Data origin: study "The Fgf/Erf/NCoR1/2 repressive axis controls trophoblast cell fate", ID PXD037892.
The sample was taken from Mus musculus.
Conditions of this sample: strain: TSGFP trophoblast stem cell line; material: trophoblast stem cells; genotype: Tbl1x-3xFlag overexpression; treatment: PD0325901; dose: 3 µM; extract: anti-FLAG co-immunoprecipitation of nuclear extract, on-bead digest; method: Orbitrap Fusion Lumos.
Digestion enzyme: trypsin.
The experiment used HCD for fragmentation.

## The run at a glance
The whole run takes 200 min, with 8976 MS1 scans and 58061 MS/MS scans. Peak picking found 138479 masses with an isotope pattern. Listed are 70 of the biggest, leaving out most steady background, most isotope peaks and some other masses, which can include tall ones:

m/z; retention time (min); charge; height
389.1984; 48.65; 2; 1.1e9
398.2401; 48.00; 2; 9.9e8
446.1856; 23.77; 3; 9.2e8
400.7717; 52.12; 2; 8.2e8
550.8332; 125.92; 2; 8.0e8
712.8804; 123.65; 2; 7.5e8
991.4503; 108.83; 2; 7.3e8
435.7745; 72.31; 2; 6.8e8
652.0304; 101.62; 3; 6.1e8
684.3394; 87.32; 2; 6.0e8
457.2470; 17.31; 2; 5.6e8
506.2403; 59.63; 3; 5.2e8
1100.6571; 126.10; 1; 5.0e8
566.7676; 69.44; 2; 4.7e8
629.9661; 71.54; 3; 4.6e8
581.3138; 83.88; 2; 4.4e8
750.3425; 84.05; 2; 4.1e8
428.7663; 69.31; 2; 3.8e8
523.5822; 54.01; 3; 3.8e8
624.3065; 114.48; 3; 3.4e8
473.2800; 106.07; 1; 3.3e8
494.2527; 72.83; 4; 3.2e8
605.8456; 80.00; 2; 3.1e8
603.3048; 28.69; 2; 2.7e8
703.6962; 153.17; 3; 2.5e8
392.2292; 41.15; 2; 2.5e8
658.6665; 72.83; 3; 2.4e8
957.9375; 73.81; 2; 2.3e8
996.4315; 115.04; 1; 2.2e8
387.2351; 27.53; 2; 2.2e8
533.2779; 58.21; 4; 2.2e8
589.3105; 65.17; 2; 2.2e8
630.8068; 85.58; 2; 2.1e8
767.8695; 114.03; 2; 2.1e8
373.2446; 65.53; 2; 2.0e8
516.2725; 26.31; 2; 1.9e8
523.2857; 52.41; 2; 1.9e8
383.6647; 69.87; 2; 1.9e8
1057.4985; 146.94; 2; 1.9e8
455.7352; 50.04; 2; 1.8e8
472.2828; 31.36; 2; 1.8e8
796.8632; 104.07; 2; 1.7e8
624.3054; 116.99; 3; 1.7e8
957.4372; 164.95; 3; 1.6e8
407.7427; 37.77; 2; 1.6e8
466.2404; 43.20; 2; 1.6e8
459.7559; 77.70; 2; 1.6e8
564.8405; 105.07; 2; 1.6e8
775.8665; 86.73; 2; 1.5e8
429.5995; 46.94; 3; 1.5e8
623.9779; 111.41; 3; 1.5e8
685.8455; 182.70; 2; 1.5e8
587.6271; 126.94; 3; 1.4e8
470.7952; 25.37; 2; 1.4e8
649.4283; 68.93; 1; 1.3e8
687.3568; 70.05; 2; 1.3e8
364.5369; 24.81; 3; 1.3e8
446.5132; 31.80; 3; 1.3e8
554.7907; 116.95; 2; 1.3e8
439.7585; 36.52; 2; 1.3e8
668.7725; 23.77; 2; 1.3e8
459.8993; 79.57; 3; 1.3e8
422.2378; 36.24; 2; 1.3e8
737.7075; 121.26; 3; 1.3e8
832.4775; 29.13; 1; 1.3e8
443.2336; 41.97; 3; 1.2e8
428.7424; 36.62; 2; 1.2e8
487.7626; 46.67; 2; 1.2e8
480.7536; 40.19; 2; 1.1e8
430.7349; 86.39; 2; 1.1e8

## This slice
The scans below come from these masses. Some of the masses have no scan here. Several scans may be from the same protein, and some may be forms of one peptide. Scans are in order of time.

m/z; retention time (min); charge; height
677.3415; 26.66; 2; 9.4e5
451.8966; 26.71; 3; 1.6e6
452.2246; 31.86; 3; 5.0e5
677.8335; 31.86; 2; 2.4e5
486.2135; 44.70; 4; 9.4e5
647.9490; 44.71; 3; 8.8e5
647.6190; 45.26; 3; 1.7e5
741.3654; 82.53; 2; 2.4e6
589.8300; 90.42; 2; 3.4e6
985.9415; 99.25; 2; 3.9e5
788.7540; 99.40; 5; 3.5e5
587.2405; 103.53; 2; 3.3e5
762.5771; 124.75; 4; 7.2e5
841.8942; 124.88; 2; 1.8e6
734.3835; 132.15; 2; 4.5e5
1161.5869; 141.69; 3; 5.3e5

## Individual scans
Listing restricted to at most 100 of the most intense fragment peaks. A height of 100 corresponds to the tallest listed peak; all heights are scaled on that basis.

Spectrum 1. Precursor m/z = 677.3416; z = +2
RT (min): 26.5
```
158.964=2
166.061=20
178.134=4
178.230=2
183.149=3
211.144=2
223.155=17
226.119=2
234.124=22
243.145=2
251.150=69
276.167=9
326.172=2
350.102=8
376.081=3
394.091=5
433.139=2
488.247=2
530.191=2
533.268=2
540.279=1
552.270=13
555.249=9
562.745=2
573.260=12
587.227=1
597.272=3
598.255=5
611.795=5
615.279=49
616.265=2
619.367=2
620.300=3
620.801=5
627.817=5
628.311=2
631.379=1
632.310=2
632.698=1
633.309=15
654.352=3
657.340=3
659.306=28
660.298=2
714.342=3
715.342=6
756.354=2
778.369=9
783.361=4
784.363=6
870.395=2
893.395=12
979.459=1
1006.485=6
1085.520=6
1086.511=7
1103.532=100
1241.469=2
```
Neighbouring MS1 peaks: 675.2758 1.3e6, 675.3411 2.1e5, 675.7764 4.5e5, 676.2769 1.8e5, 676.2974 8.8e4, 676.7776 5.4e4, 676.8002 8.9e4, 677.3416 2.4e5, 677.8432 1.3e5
Top candidate: LHPIDGTSGQNSK [0.99]
From: Inactive tyrosine-protein kinase PRAG1 (Prag1, Q571I4)
Peak labels:
  533.268 y5
  620.300 y6
  778.369 y8
  893.395 y9
  1103.532 y11
  552.270 y11²⁺
  620.801 y12²⁺
  251.150 b2
  1085.520 y11-H2O
  1086.511 y11-NH3
  611.795 y12-H2O²⁺
  223.155 a2
  183.149 int(PI-CO)
  211.144 int(PI)
  326.172 int(PID)

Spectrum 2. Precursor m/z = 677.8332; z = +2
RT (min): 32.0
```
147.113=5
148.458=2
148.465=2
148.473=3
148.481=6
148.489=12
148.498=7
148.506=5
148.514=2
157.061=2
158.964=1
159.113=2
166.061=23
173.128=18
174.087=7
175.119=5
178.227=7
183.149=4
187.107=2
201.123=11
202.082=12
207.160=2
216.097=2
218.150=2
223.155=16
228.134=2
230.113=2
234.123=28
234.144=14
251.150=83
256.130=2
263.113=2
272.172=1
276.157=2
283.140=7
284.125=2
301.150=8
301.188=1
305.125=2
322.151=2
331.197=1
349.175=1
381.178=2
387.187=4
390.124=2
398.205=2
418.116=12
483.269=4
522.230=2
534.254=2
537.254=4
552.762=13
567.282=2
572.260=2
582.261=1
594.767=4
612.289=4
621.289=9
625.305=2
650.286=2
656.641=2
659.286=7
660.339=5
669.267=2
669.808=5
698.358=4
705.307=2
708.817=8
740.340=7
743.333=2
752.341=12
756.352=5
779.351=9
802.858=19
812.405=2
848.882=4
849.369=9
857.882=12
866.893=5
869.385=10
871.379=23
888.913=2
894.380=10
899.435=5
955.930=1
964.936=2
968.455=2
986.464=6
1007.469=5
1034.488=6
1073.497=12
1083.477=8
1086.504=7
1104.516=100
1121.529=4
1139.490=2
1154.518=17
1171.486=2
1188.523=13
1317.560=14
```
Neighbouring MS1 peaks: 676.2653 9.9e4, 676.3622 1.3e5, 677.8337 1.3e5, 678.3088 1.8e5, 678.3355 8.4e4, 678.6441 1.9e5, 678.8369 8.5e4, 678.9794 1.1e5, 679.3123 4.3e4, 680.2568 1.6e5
Against scan 1, the neutral mass is about 0.98 Da heavier. Recurring here: that scan's b2. Shifted by that mass: scan 1's y5 to 534.254, y6 to 621.289, y8 to 779.351, y9 to 894.380, y11 to 1104.516.
Top candidate: LHPIDGTSGQN(+0.98)SK [0.95]
From: Inactive tyrosine-protein kinase PRAG1 (Prag1, Q571I4)
Peak labels:
  147.113 y1
  234.144 y2
  349.175 y3
  534.254 y5
  621.289 y6
  779.351 y8
  894.380 y9
  1007.469 y10
  1104.516 y11
  552.762 y11²⁺
  251.150 b2
  1121.529 b11
  705.307 y7-NH3
  381.178 y8-H2O²⁺
  1086.504 y11-H2O
  612.289 y12-H2O²⁺
  223.155 a2
  387.187 int(IDGT)

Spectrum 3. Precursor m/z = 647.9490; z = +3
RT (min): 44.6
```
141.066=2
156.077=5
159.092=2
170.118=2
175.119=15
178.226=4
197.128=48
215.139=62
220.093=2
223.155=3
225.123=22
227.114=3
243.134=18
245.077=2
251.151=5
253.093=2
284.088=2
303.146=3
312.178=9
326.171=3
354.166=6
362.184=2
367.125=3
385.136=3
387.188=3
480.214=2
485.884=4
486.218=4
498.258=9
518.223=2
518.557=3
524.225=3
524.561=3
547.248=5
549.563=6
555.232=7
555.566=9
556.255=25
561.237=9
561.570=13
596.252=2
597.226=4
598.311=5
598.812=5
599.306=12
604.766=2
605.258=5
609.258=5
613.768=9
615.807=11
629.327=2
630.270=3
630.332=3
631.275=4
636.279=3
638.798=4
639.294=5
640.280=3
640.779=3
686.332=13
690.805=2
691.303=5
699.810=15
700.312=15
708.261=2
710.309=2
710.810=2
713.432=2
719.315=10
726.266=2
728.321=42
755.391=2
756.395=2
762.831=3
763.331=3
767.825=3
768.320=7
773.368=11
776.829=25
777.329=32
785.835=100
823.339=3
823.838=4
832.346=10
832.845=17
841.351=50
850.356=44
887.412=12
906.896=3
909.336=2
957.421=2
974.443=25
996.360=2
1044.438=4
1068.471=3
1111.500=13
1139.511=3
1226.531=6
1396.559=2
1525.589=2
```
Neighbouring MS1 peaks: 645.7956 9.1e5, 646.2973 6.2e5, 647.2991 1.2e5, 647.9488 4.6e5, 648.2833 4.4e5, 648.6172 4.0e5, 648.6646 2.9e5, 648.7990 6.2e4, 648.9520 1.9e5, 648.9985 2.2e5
Top candidate: ELEN(+0.98)GTADHSNSSTWHR [0.99]
From: Inactive tyrosine-protein kinase PRAG1 (Prag1, Q571I4)
Peak labels:
  175.119 y1
  312.178 y2
  498.258 y3
  599.306 y4
  686.332 y5
  773.368 y6
  387.188 y6²⁺
  887.412 y7
  974.443 y8
  1111.500 y9
  556.255 y9²⁺
  1226.531 y10
  613.768 y10²⁺
  699.810 y12²⁺
  728.321 y13²⁺
  785.835 y14²⁺
  524.225 y14³⁺
  850.356 y15²⁺
  906.896 y16²⁺
  243.134 b2
  957.421 y8-NH3
  547.248 y9-H2O²⁺
  604.766 y10-H2O²⁺
  605.258 y10-NH3²⁺
  640.280 y11-H2O²⁺
  640.779 y11-NH3²⁺
  690.805 y12-H2O²⁺
  691.303 y12-NH3²⁺
  719.315 y13-H2O²⁺
  776.829 y14-H2O²⁺
  777.329 y14-NH3²⁺
  841.351 y15-H2O²⁺
  225.123 b2-H2O
  354.166 b3-H2O
  215.139 a2
  245.077 int(EN(+0.98))
  253.093 int(DH)
  159.092 Imm-W
  524.561 y14³⁺ M+1
  700.312 y12²⁺ M+1

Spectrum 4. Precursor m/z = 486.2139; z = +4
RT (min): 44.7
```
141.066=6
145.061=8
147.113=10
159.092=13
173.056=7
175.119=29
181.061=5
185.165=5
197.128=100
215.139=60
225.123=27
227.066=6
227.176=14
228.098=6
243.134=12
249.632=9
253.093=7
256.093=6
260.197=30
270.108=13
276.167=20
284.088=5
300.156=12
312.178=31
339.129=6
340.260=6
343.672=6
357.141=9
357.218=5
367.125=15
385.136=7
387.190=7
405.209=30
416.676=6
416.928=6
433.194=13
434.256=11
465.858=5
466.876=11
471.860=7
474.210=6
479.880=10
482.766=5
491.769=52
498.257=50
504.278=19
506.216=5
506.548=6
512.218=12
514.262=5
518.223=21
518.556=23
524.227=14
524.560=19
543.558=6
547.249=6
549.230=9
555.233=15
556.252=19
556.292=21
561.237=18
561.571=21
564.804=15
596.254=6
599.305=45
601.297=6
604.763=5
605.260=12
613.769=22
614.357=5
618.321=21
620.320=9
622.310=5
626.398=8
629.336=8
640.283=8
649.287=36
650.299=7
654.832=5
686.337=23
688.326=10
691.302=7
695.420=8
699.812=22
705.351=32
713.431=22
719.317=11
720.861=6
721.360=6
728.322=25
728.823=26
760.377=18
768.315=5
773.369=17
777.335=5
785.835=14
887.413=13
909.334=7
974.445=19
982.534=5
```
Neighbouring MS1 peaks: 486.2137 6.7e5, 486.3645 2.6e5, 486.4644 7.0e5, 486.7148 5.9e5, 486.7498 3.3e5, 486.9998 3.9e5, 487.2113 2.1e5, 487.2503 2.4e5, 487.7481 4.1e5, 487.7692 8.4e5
The same neutral mass as scan 3, at another charge and at about the same time. The peaks in common include that scan's y7, y8, y9²⁺, y10²⁺, y12²⁺, y13²⁺, y14²⁺ and y14³⁺.
Top candidate: ELEN(+0.98)GTADHSNSSTWHR [0.90]
From: Inactive tyrosine-protein kinase PRAG1 (Prag1, Q571I4)
Peak labels:
  175.119 y1
  312.178 y2
  498.257 y3
  249.632 y3²⁺
  599.305 y4
  300.156 y4²⁺
  686.337 y5
  343.672 y5²⁺
  773.369 y6
  387.190 y6²⁺
  887.413 y7
  974.445 y8
  556.252 y9²⁺
  613.769 y10²⁺
  649.287 y11²⁺
  433.194 y11³⁺
  699.812 y12²⁺
  466.876 y12³⁺
  728.322 y13²⁺
  785.835 y14²⁺
  524.227 y14³⁺
  243.134 b2
  547.249 y9-H2O²⁺
  604.763 y10-H2O²⁺
  605.260 y10-NH3²⁺
  640.283 y11-H2O²⁺
  691.302 y12-NH3²⁺
  719.317 y13-H2O²⁺
  225.123 b2-H2O
  215.139 a2
  145.061 int(N(+0.98)G-CO)
  173.056 int(N(+0.98)G)
  253.093 int(DH)
  159.092 Imm-W
  524.560 y14³⁺ M+1
  728.823 y13²⁺ M+1

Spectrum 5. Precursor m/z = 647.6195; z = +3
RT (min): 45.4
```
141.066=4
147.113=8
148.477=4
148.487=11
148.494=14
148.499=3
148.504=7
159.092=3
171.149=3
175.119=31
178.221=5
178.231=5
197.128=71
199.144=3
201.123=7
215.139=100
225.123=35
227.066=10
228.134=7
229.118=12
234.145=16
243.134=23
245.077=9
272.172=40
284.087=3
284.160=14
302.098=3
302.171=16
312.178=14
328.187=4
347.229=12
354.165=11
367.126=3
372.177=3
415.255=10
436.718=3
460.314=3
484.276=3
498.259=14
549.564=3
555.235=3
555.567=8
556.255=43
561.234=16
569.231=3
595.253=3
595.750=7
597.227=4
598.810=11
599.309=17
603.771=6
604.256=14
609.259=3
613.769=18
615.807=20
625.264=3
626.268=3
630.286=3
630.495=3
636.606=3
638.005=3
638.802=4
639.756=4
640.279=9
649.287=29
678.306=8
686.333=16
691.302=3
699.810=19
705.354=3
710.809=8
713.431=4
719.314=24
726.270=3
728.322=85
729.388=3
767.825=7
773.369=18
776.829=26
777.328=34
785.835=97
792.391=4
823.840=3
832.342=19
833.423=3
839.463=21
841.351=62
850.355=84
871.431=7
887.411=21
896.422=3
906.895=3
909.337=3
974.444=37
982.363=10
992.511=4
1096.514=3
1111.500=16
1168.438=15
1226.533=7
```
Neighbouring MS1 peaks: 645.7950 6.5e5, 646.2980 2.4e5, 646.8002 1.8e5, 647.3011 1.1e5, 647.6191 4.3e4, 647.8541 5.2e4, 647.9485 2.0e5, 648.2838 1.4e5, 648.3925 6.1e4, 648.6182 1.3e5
Compared with scan 3, this peptide measures about 0.99 Da lighter. The peaks in common include that scan's y7, y8, y9, y9²⁺, y10, y10²⁺, y12²⁺ and y13²⁺.
Top candidate: ELENGTADHSNSSTWHR [0.99]
From: Inactive tyrosine-protein kinase PRAG1 (Prag1, Q571I4)
Peak labels:
  175.119 y1
  312.178 y2
  498.259 y3
  599.309 y4
  686.333 y5
  773.369 y6
  887.411 y7
  974.444 y8
  1111.500 y9
  556.255 y9²⁺
  1226.533 y10
  613.769 y10²⁺
  649.287 y11²⁺
  699.810 y12²⁺
  728.322 y13²⁺
  243.134 b2
  372.177 b3
  640.279 y11-H2O²⁺
  691.302 y12-NH3²⁺
  719.314 y13-H2O²⁺
  776.829 y14-NH3²⁺
  841.351 y15-NH3²⁺
  225.123 b2-H2O
  354.165 b3-H2O
  215.139 a2
  159.092 Imm-W
  777.328 y14-NH3²⁺ M+1

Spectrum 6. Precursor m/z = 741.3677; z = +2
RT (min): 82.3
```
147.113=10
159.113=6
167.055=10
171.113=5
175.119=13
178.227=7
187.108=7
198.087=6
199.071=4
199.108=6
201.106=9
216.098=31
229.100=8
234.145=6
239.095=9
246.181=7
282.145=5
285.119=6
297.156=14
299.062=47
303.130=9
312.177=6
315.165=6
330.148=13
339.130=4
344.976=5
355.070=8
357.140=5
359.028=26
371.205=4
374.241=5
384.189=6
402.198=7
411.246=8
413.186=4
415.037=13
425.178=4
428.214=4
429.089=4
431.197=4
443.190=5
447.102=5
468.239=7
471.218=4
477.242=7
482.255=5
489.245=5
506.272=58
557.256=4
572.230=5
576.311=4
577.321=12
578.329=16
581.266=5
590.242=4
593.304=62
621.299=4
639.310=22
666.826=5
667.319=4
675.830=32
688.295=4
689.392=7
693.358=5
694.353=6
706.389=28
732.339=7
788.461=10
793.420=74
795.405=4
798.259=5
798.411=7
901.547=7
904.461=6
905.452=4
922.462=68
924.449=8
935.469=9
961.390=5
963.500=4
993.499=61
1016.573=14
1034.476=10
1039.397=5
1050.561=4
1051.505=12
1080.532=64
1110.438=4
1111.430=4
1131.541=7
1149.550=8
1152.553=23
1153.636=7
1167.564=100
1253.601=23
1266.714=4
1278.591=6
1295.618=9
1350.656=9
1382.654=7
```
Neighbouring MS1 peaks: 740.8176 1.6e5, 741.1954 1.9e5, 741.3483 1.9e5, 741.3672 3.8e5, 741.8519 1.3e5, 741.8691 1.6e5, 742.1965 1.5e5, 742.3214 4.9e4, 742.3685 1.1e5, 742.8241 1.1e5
Top candidate: VSQSSAESLSPSFR [0.99]
From: Inactive tyrosine-protein kinase PRAG1 (Prag1, Q571I4)
Peak labels:
  175.119 y1
  506.272 y4
  593.304 y5
  706.389 y6
  793.420 y7
  922.462 y8
  993.499 y9
  1080.532 y10
  1167.564 y11
  1295.618 y12
  1382.654 y13
  187.108 b2
  315.165 b3
  402.198 b4
  489.245 y4-NH3
  1149.550 y11-H2O
  1278.591 y12-NH3
  639.310 y12-H2O²⁺
  297.156 b3-H2O
  384.189 b4-H2O
  471.218 b5-H2O
  159.113 a2
  198.087 int(SQ-H2O)
  216.098 int(SQ)
  285.119 int(SQS-H2O)
  303.130 int(SQS)
Likely interfering peptide: MPTTQETDGFQVK, charge 2, m/z 741.35; its peaks: y1 147.113, b2 229.100, y2 246.181, b3 330.148, y3 374.241, b4 431.197, y5 578.329, b6 688.295, y6 693.358, b9 961.390, y9 1051.505, y10 1152.553, y11 1253.601, y12 1350.656

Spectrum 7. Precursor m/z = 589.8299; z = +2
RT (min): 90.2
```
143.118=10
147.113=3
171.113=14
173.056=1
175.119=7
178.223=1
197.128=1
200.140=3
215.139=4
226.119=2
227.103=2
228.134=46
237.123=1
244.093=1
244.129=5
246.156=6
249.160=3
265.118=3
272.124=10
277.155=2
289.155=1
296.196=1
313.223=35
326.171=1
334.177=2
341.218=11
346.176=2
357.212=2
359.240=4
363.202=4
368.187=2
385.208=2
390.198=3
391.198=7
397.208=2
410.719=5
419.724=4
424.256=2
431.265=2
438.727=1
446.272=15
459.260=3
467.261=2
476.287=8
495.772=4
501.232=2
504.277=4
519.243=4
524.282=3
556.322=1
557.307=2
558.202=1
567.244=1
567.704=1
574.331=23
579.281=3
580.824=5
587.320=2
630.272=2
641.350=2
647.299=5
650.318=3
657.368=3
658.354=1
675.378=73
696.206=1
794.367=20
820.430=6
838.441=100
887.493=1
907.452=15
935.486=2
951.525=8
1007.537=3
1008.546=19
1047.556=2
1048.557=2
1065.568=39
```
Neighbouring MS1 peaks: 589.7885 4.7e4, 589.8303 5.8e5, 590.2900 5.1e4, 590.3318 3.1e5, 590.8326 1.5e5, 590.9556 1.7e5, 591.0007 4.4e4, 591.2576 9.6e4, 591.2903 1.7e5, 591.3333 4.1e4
Top candidate: LGGLYTQSLAR [0.99]
From: Inactive tyrosine-protein kinase PRAG1 (Prag1, Q571I4)
Peak labels:
  175.119 y1
  246.156 y2
  359.240 y3
  446.272 y4
  574.331 y5
  675.378 y6
  838.441 y7
  419.724 y7²⁺
  951.525 y8
  1008.546 y9
  1065.568 y10
  171.113 b2
  228.134 b3
  341.218 b4
  504.277 b5
  556.322 y5-H2O
  557.307 y5-NH3
  657.368 y6-H2O
  658.354 y6-NH3
  410.719 y7-H2O²⁺
  467.261 y8-H2O²⁺
  495.772 y9-H2O²⁺
  1047.556 y10-H2O
  524.282 y10-H2O²⁺
  587.320 b6-H2O
  143.118 a2
  200.140 a3
  313.223 a4
  476.287 a5
  580.824 precursor-H2O²⁺
  237.123 int(YT-CO)
  249.160 int(LY-CO)
  265.118 int(YT)
  277.155 int(LY)
  334.177 int(GLY)
  391.198 int(GGLY)
  1048.557 y10-H2O M+1

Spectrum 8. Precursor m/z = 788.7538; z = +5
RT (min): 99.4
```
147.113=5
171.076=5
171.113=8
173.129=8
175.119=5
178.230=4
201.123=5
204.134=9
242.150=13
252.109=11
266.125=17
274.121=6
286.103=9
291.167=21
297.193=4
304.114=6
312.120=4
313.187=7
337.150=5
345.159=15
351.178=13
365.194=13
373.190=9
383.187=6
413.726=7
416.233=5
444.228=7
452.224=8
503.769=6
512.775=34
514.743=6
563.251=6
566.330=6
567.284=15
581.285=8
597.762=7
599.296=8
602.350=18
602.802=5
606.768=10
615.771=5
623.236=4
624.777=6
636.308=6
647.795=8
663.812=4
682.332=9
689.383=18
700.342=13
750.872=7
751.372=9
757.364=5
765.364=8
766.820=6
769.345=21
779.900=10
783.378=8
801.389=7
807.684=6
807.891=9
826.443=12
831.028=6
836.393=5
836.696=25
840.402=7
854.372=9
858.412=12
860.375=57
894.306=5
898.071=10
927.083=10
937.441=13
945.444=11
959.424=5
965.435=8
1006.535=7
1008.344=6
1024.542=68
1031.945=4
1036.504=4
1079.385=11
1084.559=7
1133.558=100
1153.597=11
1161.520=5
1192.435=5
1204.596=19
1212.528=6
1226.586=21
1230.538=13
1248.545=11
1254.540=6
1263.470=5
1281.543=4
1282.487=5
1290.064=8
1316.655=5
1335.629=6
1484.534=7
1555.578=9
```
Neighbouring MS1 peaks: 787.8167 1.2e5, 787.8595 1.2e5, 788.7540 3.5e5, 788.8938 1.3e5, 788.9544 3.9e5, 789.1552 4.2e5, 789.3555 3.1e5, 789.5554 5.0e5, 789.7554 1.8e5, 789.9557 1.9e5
Top candidate: GAHVSFTTGSTDSLASDSRPC(+45.99)SDGGPSYEPTHSPTISGK [0.99]
From: Inactive tyrosine-protein kinase PRAG1 (Prag1, Q571I4)
Peak labels:
  147.113 y1
  204.134 y2
  291.167 y3
  602.350 y6
  689.383 y7
  826.443 y8
  413.726 y8²⁺
  1024.542 y10
  512.775 y10²⁺
  1316.655 y12
  750.872 y14²⁺
  807.891 y16²⁺
  1031.945 y20²⁺
  769.345 y22³⁺
  807.684 y23³⁺
  1254.540 y24²⁺
  836.696 y24³⁺
  1290.064 y25²⁺
  860.375 y25³⁺
  898.071 y26³⁺
  927.083 y27³⁺
  266.125 b3
  365.194 b4
  452.224 b5
  599.296 b6
  700.342 b7
  801.389 b8
  858.412 b9
  945.444 b10
  1161.520 b12
  1248.545 b13
  624.777 b13²⁺
  1006.535 y10-H2O
  503.769 y10-H2O²⁺
  1281.543 y25-NH3²⁺
  581.285 b6-H2O
  682.332 b7-H2O
  783.378 b8-H2O
  840.402 b9-H2O
  514.743 b11-H2O²⁺
  1230.538 b13-H2O
  615.771 b13-H2O²⁺
  173.129 int(SL-CO)
  201.123 int(SL)
  286.103 int(STD-H2O)
  304.114 int(STD)
  751.372 y14²⁺ M+1
Likely interfering peptide: VAAMAPVTAEGFQER, charge 2, m/z 788.89; its peaks: b2 171.113, y1 175.119, b3 242.150, b4 373.190, b5 444.228, y5 636.308, y7 836.393, y8 937.441, y9 1036.504, y10 1133.558, y11 1204.596, y12 1335.629

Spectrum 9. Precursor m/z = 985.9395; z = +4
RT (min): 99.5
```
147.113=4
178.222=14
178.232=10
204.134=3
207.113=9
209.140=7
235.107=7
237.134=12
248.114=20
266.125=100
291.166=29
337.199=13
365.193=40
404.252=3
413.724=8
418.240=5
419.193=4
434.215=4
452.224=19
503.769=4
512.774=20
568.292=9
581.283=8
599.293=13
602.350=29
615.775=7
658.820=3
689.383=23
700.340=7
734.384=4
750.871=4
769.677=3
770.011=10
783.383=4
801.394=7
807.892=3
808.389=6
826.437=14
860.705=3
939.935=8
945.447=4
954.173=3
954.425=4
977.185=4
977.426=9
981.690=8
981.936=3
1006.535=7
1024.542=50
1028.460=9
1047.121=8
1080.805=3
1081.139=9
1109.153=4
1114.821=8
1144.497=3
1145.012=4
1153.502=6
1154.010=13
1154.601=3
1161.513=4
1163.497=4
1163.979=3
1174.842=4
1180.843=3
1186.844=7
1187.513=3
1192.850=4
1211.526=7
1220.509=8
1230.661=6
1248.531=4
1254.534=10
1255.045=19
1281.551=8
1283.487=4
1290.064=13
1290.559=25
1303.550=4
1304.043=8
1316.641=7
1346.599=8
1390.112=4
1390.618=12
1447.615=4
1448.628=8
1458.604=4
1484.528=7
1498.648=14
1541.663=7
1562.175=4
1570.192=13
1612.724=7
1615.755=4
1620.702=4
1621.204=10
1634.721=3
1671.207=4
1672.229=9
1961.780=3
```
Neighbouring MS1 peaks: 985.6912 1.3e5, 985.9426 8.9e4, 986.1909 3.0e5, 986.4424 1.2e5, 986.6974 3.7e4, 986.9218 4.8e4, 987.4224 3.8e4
Top candidate: GAHVSFTTGSTDSLASDSRPC(+45.99)SDGGPSYEPTHSPTISGK selected as M+1 [0.99]
From: Inactive tyrosine-protein kinase PRAG1 (Prag1, Q571I4)
Peak labels:
  147.113 y1
  204.134 y2
  291.166 y3
  404.252 y4
  602.350 y6
  689.383 y7
  826.437 y8
  413.724 y8²⁺
  1024.542 y10
  512.774 y10²⁺
  1316.641 y12
  658.820 y12²⁺
  750.871 y14²⁺
  807.892 y16²⁺
  1153.502 y22²⁺
  1254.534 y24²⁺
  1290.064 y25²⁺
  1346.599 y26²⁺
  1390.112 y27²⁺
  1447.615 y28²⁺
  1541.663 y30²⁺
  1570.192 y31²⁺
  1047.121 y31³⁺
  1620.702 y32²⁺
  1080.805 y32³⁺
  266.125 b3
  365.193 b4
  452.224 b5
  599.293 b6
  700.340 b7
  801.394 b8
  945.447 b10
  1161.513 b12
  1634.721 b17
  1163.497 b23²⁺
  1220.509 b25²⁺
  1458.604 b29²⁺
  1006.535 y10-H2O
  503.769 y10-H2O²⁺
  568.292 y11-H2O²⁺
  1144.497 y22-H2O²⁺
  1281.551 y25-NH3²⁺
  248.114 b3-H2O
  434.215 b5-H2O
  581.283 b6-H2O
  783.383 b8-H2O
  615.775 b13-H2O²⁺
  1303.550 b27-H2O²⁺
  1304.043 b27-NH3²⁺
  337.199 a4
  207.113 int(SF-CO)
  209.140 int(HV-CO)
  235.107 int(SF)
  237.134 int(HV)
  808.389 y16²⁺ M+1
  1081.139 y32³⁺ M+1
  1154.010 y22²⁺ M+1
  1255.045 y24²⁺ M+1
  1290.559 y25²⁺ M+1
  1390.618 y27²⁺ M+1
  1621.204 y32²⁺ M+1

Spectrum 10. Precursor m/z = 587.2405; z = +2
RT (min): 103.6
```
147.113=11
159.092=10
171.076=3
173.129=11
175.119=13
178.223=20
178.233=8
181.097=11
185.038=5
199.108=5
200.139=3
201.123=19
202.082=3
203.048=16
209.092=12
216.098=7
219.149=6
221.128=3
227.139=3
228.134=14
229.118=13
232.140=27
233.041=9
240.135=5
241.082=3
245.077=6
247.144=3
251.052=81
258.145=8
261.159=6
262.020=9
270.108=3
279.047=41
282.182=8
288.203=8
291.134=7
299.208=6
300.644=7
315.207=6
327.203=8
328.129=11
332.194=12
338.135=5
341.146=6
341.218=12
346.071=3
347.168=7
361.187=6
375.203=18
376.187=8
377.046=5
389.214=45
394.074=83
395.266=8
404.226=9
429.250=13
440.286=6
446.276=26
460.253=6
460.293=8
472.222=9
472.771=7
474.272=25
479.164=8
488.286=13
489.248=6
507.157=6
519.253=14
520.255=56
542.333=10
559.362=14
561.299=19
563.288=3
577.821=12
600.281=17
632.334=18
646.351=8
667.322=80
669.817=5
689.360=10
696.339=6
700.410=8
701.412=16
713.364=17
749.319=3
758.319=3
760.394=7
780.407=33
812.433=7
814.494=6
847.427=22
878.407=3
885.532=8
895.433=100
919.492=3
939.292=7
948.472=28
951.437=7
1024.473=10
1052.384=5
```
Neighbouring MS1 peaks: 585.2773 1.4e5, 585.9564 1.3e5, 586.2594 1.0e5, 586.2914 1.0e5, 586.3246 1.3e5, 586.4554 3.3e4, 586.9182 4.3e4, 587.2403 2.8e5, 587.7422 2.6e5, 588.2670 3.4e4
Top candidate: C(+45.99)EDLFMGGQK [0.99]
From: Inactive tyrosine-protein kinase PRAG1 (Prag1, Q571I4)
Peak labels:
  147.113 y1
  332.194 y3
  389.214 y4
  520.255 y5
  667.322 y6
  780.407 y7
  895.433 y8
  1024.473 y9
  279.047 b2
  394.074 b3
  507.157 b4
  258.145 y2-NH3
  878.407 y8-NH3
  251.052 a2
  479.164 a4
  201.123 int(DL-CO)
  229.118 int(DL)
  245.077 int(ED)
  261.159 int(LF)
  376.187 int(DLF)

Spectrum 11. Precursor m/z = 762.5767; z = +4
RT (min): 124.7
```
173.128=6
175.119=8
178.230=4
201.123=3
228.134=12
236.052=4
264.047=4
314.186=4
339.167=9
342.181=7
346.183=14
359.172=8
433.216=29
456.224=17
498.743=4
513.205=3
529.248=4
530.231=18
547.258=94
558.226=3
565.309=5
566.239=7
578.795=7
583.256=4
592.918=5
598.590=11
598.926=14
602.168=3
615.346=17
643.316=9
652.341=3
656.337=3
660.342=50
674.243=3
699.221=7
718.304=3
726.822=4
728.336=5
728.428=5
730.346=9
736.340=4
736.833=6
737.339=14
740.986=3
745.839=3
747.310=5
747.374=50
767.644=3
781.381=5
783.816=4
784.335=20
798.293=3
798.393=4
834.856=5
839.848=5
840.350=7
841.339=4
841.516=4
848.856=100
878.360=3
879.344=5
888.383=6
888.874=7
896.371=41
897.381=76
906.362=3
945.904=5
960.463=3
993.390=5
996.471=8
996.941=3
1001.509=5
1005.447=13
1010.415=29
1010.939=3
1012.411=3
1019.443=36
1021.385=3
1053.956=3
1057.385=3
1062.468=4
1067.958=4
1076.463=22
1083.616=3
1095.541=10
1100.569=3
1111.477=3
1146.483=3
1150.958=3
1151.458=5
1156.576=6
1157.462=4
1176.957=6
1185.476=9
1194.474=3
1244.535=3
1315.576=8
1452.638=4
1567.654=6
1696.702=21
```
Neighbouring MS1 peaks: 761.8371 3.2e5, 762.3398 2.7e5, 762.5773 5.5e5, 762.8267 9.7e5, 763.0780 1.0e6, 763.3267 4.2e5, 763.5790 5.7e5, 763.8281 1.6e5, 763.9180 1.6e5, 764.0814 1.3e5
Top candidate: LNLSHSETNVC(+45.99)AHDEPPFNC(+45.99)SLNSGNR [0.99]
From: Inactive tyrosine-protein kinase PRAG1 (Prag1, Q571I4)
Peak labels:
  175.119 y1
  346.183 y3
  433.216 y4
  547.258 y5
  660.342 y6
  747.374 y7
  896.371 y8
  1010.415 y9
  228.134 b2
  565.309 b5
  652.341 b6
  781.381 b7
  996.471 b9
  498.743 b9²⁺
  1095.541 b10
  1244.535 b11
  1315.576 b12
  1452.638 b13
  726.822 b13²⁺
  1567.654 b14
  784.335 b14²⁺
  1696.702 b15
  848.856 b15²⁺
  566.239 b15³⁺
  897.381 b16²⁺
  598.590 b16³⁺
  945.904 b17²⁺
  1019.443 b18²⁺
  1076.463 b19²⁺
  1150.958 b20²⁺
  767.644 b20³⁺
  1194.474 b21²⁺
  529.248 y5-H2O
  530.231 y5-NH3
  643.316 y6-NH3
  730.346 y7-NH3
  878.360 y8-H2O
  879.344 y8-NH3
  993.390 y9-NH3
  718.304 b13-NH3²⁺
  839.848 b15-H2O²⁺
  840.350 b15-NH3²⁺
  888.383 b16-H2O²⁺
  888.874 b16-NH3²⁺
  1010.939 b18-NH3²⁺
  1067.958 b19-NH3²⁺
  1185.476 b21-H2O²⁺
  173.128 int(LS-CO)
  201.123 int(LS)
  236.052 int(NC(+45.99)-CO)
  264.047 int(NC(+45.99))
  342.181 int(PPF)
  359.172 int(PFN)
  456.224 int(PPFN)
  598.926 b16³⁺ M+1
  1151.458 b20²⁺ M+1

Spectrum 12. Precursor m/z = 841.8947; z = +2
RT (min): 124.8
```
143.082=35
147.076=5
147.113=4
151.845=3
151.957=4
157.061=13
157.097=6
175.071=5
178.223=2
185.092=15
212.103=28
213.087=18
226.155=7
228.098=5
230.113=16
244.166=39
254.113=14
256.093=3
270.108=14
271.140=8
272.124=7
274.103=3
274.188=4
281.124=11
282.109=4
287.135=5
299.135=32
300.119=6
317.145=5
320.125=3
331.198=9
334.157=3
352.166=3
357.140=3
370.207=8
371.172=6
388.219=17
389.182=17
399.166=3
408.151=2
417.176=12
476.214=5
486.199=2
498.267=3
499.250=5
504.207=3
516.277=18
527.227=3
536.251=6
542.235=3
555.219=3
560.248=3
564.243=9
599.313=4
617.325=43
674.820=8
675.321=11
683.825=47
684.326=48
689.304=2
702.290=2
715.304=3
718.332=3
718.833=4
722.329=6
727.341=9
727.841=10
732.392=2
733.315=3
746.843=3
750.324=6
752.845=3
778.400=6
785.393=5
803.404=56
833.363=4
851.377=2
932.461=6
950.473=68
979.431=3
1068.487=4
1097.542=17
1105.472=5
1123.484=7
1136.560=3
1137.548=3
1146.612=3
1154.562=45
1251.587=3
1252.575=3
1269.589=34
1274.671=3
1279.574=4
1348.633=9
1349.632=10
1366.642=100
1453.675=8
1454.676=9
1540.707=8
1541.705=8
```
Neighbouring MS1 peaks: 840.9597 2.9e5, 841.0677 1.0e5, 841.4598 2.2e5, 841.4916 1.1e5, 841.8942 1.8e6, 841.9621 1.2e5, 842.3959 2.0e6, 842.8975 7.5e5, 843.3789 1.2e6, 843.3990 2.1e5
Top candidate: AASSPDGFFWTQGSPK [0.99]
From: Inactive tyrosine-protein kinase PRAG1 (Prag1, Q571I4)
Peak labels:
  147.113 y1
  244.166 y2
  331.198 y3
  388.219 y4
  516.277 y5
  617.325 y6
  803.404 y7
  950.473 y8
  1097.542 y9
  1154.562 y10
  1269.589 y11
  1366.642 y12
  683.825 y12²⁺
  1453.675 y13
  727.341 y13²⁺
  1540.707 y14
  143.082 b2
  230.113 b3
  317.145 b4
  733.315 b8
  226.155 y2-H2O
  370.207 y4-H2O
  498.267 y5-H2O
  499.250 y5-NH3
  599.313 y6-H2O
  785.393 y7-H2O
  932.461 y8-H2O
  1136.560 y10-H2O
  1251.587 y11-H2O
  1348.633 y12-H2O
  674.820 y12-H2O²⁺
  718.332 y13-H2O²⁺
  718.833 y13-NH3²⁺
  212.103 b3-H2O
  299.135 b4-H2O
  715.304 b8-H2O
  147.076 int(SS-CO)
  157.061 int(SS-H2O)
  157.097 int(SP-CO)
  175.071 int(SS)
  185.092 int(SP)
  213.087 int(PD)
  254.113 int(SSP-H2O)
  270.108 int(PDG)
  272.124 int(SSP)
  282.109 int(SPD-H2O)
  287.135 int(TQG)
  300.119 int(SPD)
  320.125 int(DGF)
  334.157 int(FW)
  352.166 int(GFF)
  357.140 int(SPDG)
  417.176 int(PDGF)
  564.243 int(PDGFF)
  750.324 int(PDGFFW)
  675.321 y12-H2O²⁺ M+1
  684.326 y12²⁺ M+1
  727.841 y13²⁺ M+1
  1349.632 y12-H2O M+1
  1454.676 y13 M+1
  1541.705 y14 M+1

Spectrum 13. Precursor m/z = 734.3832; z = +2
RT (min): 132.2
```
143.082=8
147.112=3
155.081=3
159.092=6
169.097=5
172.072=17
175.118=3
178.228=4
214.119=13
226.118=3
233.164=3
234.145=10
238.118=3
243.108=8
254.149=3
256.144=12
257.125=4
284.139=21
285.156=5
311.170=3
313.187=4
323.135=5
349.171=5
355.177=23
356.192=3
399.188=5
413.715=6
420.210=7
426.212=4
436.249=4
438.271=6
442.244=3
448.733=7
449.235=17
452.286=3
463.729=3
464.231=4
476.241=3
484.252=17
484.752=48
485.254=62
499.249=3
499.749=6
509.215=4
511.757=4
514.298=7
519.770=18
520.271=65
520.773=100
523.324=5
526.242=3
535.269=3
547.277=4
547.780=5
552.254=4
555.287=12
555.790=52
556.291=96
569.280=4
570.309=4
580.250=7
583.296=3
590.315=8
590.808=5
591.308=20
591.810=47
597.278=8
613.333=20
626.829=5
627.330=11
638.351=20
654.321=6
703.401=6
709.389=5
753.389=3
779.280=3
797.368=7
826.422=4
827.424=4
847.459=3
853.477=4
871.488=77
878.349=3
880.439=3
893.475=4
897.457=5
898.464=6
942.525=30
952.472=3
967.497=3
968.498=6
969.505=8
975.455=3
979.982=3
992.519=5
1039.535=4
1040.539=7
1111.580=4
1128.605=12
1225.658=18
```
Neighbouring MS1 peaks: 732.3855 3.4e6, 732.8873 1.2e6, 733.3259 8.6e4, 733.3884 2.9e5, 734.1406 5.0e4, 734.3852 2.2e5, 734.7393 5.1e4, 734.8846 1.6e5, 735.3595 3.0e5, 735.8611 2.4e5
Top candidate: GNAPWAPALGLAN(+0.98)SK [0.98]
From: Inactive tyrosine-protein kinase PRAG1 (Prag1, Q571I4)
Peak labels:
  147.112 y1
  234.145 y2
  349.171 y3
  420.210 y4
  590.315 y6
  703.401 y7
  871.488 y9
  436.249 y9²⁺
  942.525 y10
  1128.605 y11
  1225.658 y12
  613.333 y12²⁺
  172.072 b2
  243.108 b3
  526.242 b5
  597.278 b6
  853.477 y9-H2O
  1111.580 y11-NH3
  556.291 y11-NH3²⁺
  323.135 b4-NH3
  509.215 b5-NH3
  580.250 b6-NH3
  569.280 a6
  355.177 int(APW)
  426.212 int(APWA)
  452.286 int(PALGL)
  523.324 int(PALGLA)
  159.092 Imm-W

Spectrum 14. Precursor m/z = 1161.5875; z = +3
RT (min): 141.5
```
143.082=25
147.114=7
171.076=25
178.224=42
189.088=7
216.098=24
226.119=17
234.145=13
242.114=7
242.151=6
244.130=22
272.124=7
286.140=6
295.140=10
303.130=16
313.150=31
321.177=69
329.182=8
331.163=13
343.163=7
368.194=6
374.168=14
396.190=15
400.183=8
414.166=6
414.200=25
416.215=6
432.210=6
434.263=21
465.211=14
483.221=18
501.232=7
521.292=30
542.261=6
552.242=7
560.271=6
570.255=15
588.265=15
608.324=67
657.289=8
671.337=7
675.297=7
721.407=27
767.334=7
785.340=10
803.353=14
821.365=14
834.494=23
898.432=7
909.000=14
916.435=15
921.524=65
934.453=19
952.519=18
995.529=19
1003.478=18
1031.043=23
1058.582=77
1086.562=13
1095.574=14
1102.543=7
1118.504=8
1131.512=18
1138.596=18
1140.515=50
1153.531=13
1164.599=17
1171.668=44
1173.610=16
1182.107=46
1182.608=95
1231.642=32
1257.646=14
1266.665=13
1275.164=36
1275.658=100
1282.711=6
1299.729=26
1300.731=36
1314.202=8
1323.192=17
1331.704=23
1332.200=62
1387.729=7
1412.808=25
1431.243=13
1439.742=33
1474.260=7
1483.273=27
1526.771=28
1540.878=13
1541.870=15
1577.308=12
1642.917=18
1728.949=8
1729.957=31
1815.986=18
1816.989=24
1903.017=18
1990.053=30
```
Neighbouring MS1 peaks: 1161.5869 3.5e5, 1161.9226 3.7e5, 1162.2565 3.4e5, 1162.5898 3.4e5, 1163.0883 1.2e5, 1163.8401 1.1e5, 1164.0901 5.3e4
Top candidate: AATSTSSSQLSVSSQASSSSTQLQLHSLLSSISSK [0.99]
From: Inactive tyrosine-protein kinase PRAG1 (Prag1, Q571I4)
Peak labels:
  147.114 y1
  234.145 y2
  321.177 y3
  434.263 y4
  521.292 y5
  608.324 y6
  721.407 y7
  834.494 y8
  921.524 y9
  1058.582 y10
  1171.668 y11
  1299.729 y12
  1412.808 y13
  1540.878 y14
  1728.949 y16
  1815.986 y17
  1903.017 y18
  1990.053 y19
  995.529 y19²⁺
  1031.043 y20²⁺
  1138.596 y22²⁺
  1182.107 y23²⁺
  1231.642 y24²⁺
  1275.164 y25²⁺
  1331.704 y26²⁺
  143.082 b2
  244.130 b3
  331.163 b4
  432.210 b5
  821.365 b9
  934.453 b10
  1282.711 y12-NH3
  1086.562 y21-NH3²⁺
  1173.610 y23-NH3²⁺
  1323.192 y26-NH3²⁺
  1474.260 y29-NH3²⁺
  226.119 b3-H2O
  313.150 b4-H2O
  414.200 b5-H2O
  501.232 b6-H2O
  588.265 b7-H2O
  675.297 b8-H2O
  803.353 b9-H2O
  916.435 b10-H2O
  1003.478 b11-H2O
  1102.543 b12-H2O
  171.076 int(TS-H2O)
  189.088 int(TS)
  216.098 int(SQ)
  242.151 int(QL)
  303.130 int(SSQ)
  329.182 int(SQL)
  374.168 int(SSQA)
  416.215 int(SSQL)
  1182.608 y23²⁺ M+1
  1275.658 y25²⁺ M+1
  1300.731 y12 M+1
  1332.200 y26²⁺ M+1
  1541.870 y14 M+1
  1816.989 y17 M+1

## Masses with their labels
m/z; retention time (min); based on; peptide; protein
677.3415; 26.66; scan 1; LHPIDGTSGQNSK; Prag1
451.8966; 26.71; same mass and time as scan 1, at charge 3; LHPIDGTSGQNSK; Prag1
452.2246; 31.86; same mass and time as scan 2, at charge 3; LHPIDGTSGQN(+0.98)SK; Prag1
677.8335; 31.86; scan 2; LHPIDGTSGQN(+0.98)SK; Prag1
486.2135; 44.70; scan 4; ELEN(+0.98)GTADHSNSSTWHR; Prag1
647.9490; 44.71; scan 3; ELEN(+0.98)GTADHSNSSTWHR; Prag1
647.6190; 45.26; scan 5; ELENGTADHSNSSTWHR; Prag1
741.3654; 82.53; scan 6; VSQSSAESLSPSFR; Prag1
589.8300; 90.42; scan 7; LGGLYTQSLAR; Prag1
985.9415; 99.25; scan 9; GAHVSFTTGSTDSLASDSRPC(+45.99)SDGGPSYEPTHSPTISGK selected as M+1; Prag1
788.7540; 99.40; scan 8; GAHVSFTTGSTDSLASDSRPC(+45.99)SDGGPSYEPTHSPTISGK; Prag1
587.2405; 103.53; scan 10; C(+45.99)EDLFMGGQK; Prag1
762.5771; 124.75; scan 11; LNLSHSETNVC(+45.99)AHDEPPFNC(+45.99)SLNSGNR; Prag1
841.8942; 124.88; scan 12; AASSPDGFFWTQGSPK; Prag1
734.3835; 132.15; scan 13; GNAPWAPALGLAN(+0.98)SK; Prag1
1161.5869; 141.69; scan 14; AATSTSSSQLSVSSQASSSSTQLQLHSLLSSISSK; Prag1

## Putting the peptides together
- Scans 1, 2, 3, 4, 5, 6, 7, 8, 9, 10, 11, 12, 13 and 14: 10 peptides of Inactive tyrosine-protein kinase PRAG1 (Prag1, Q571I4). These scans cover residues 632-661, 711-763, 800-815, 823-849, 866-880, 892-926, 933-943 and 948-957 of its 1373 residues.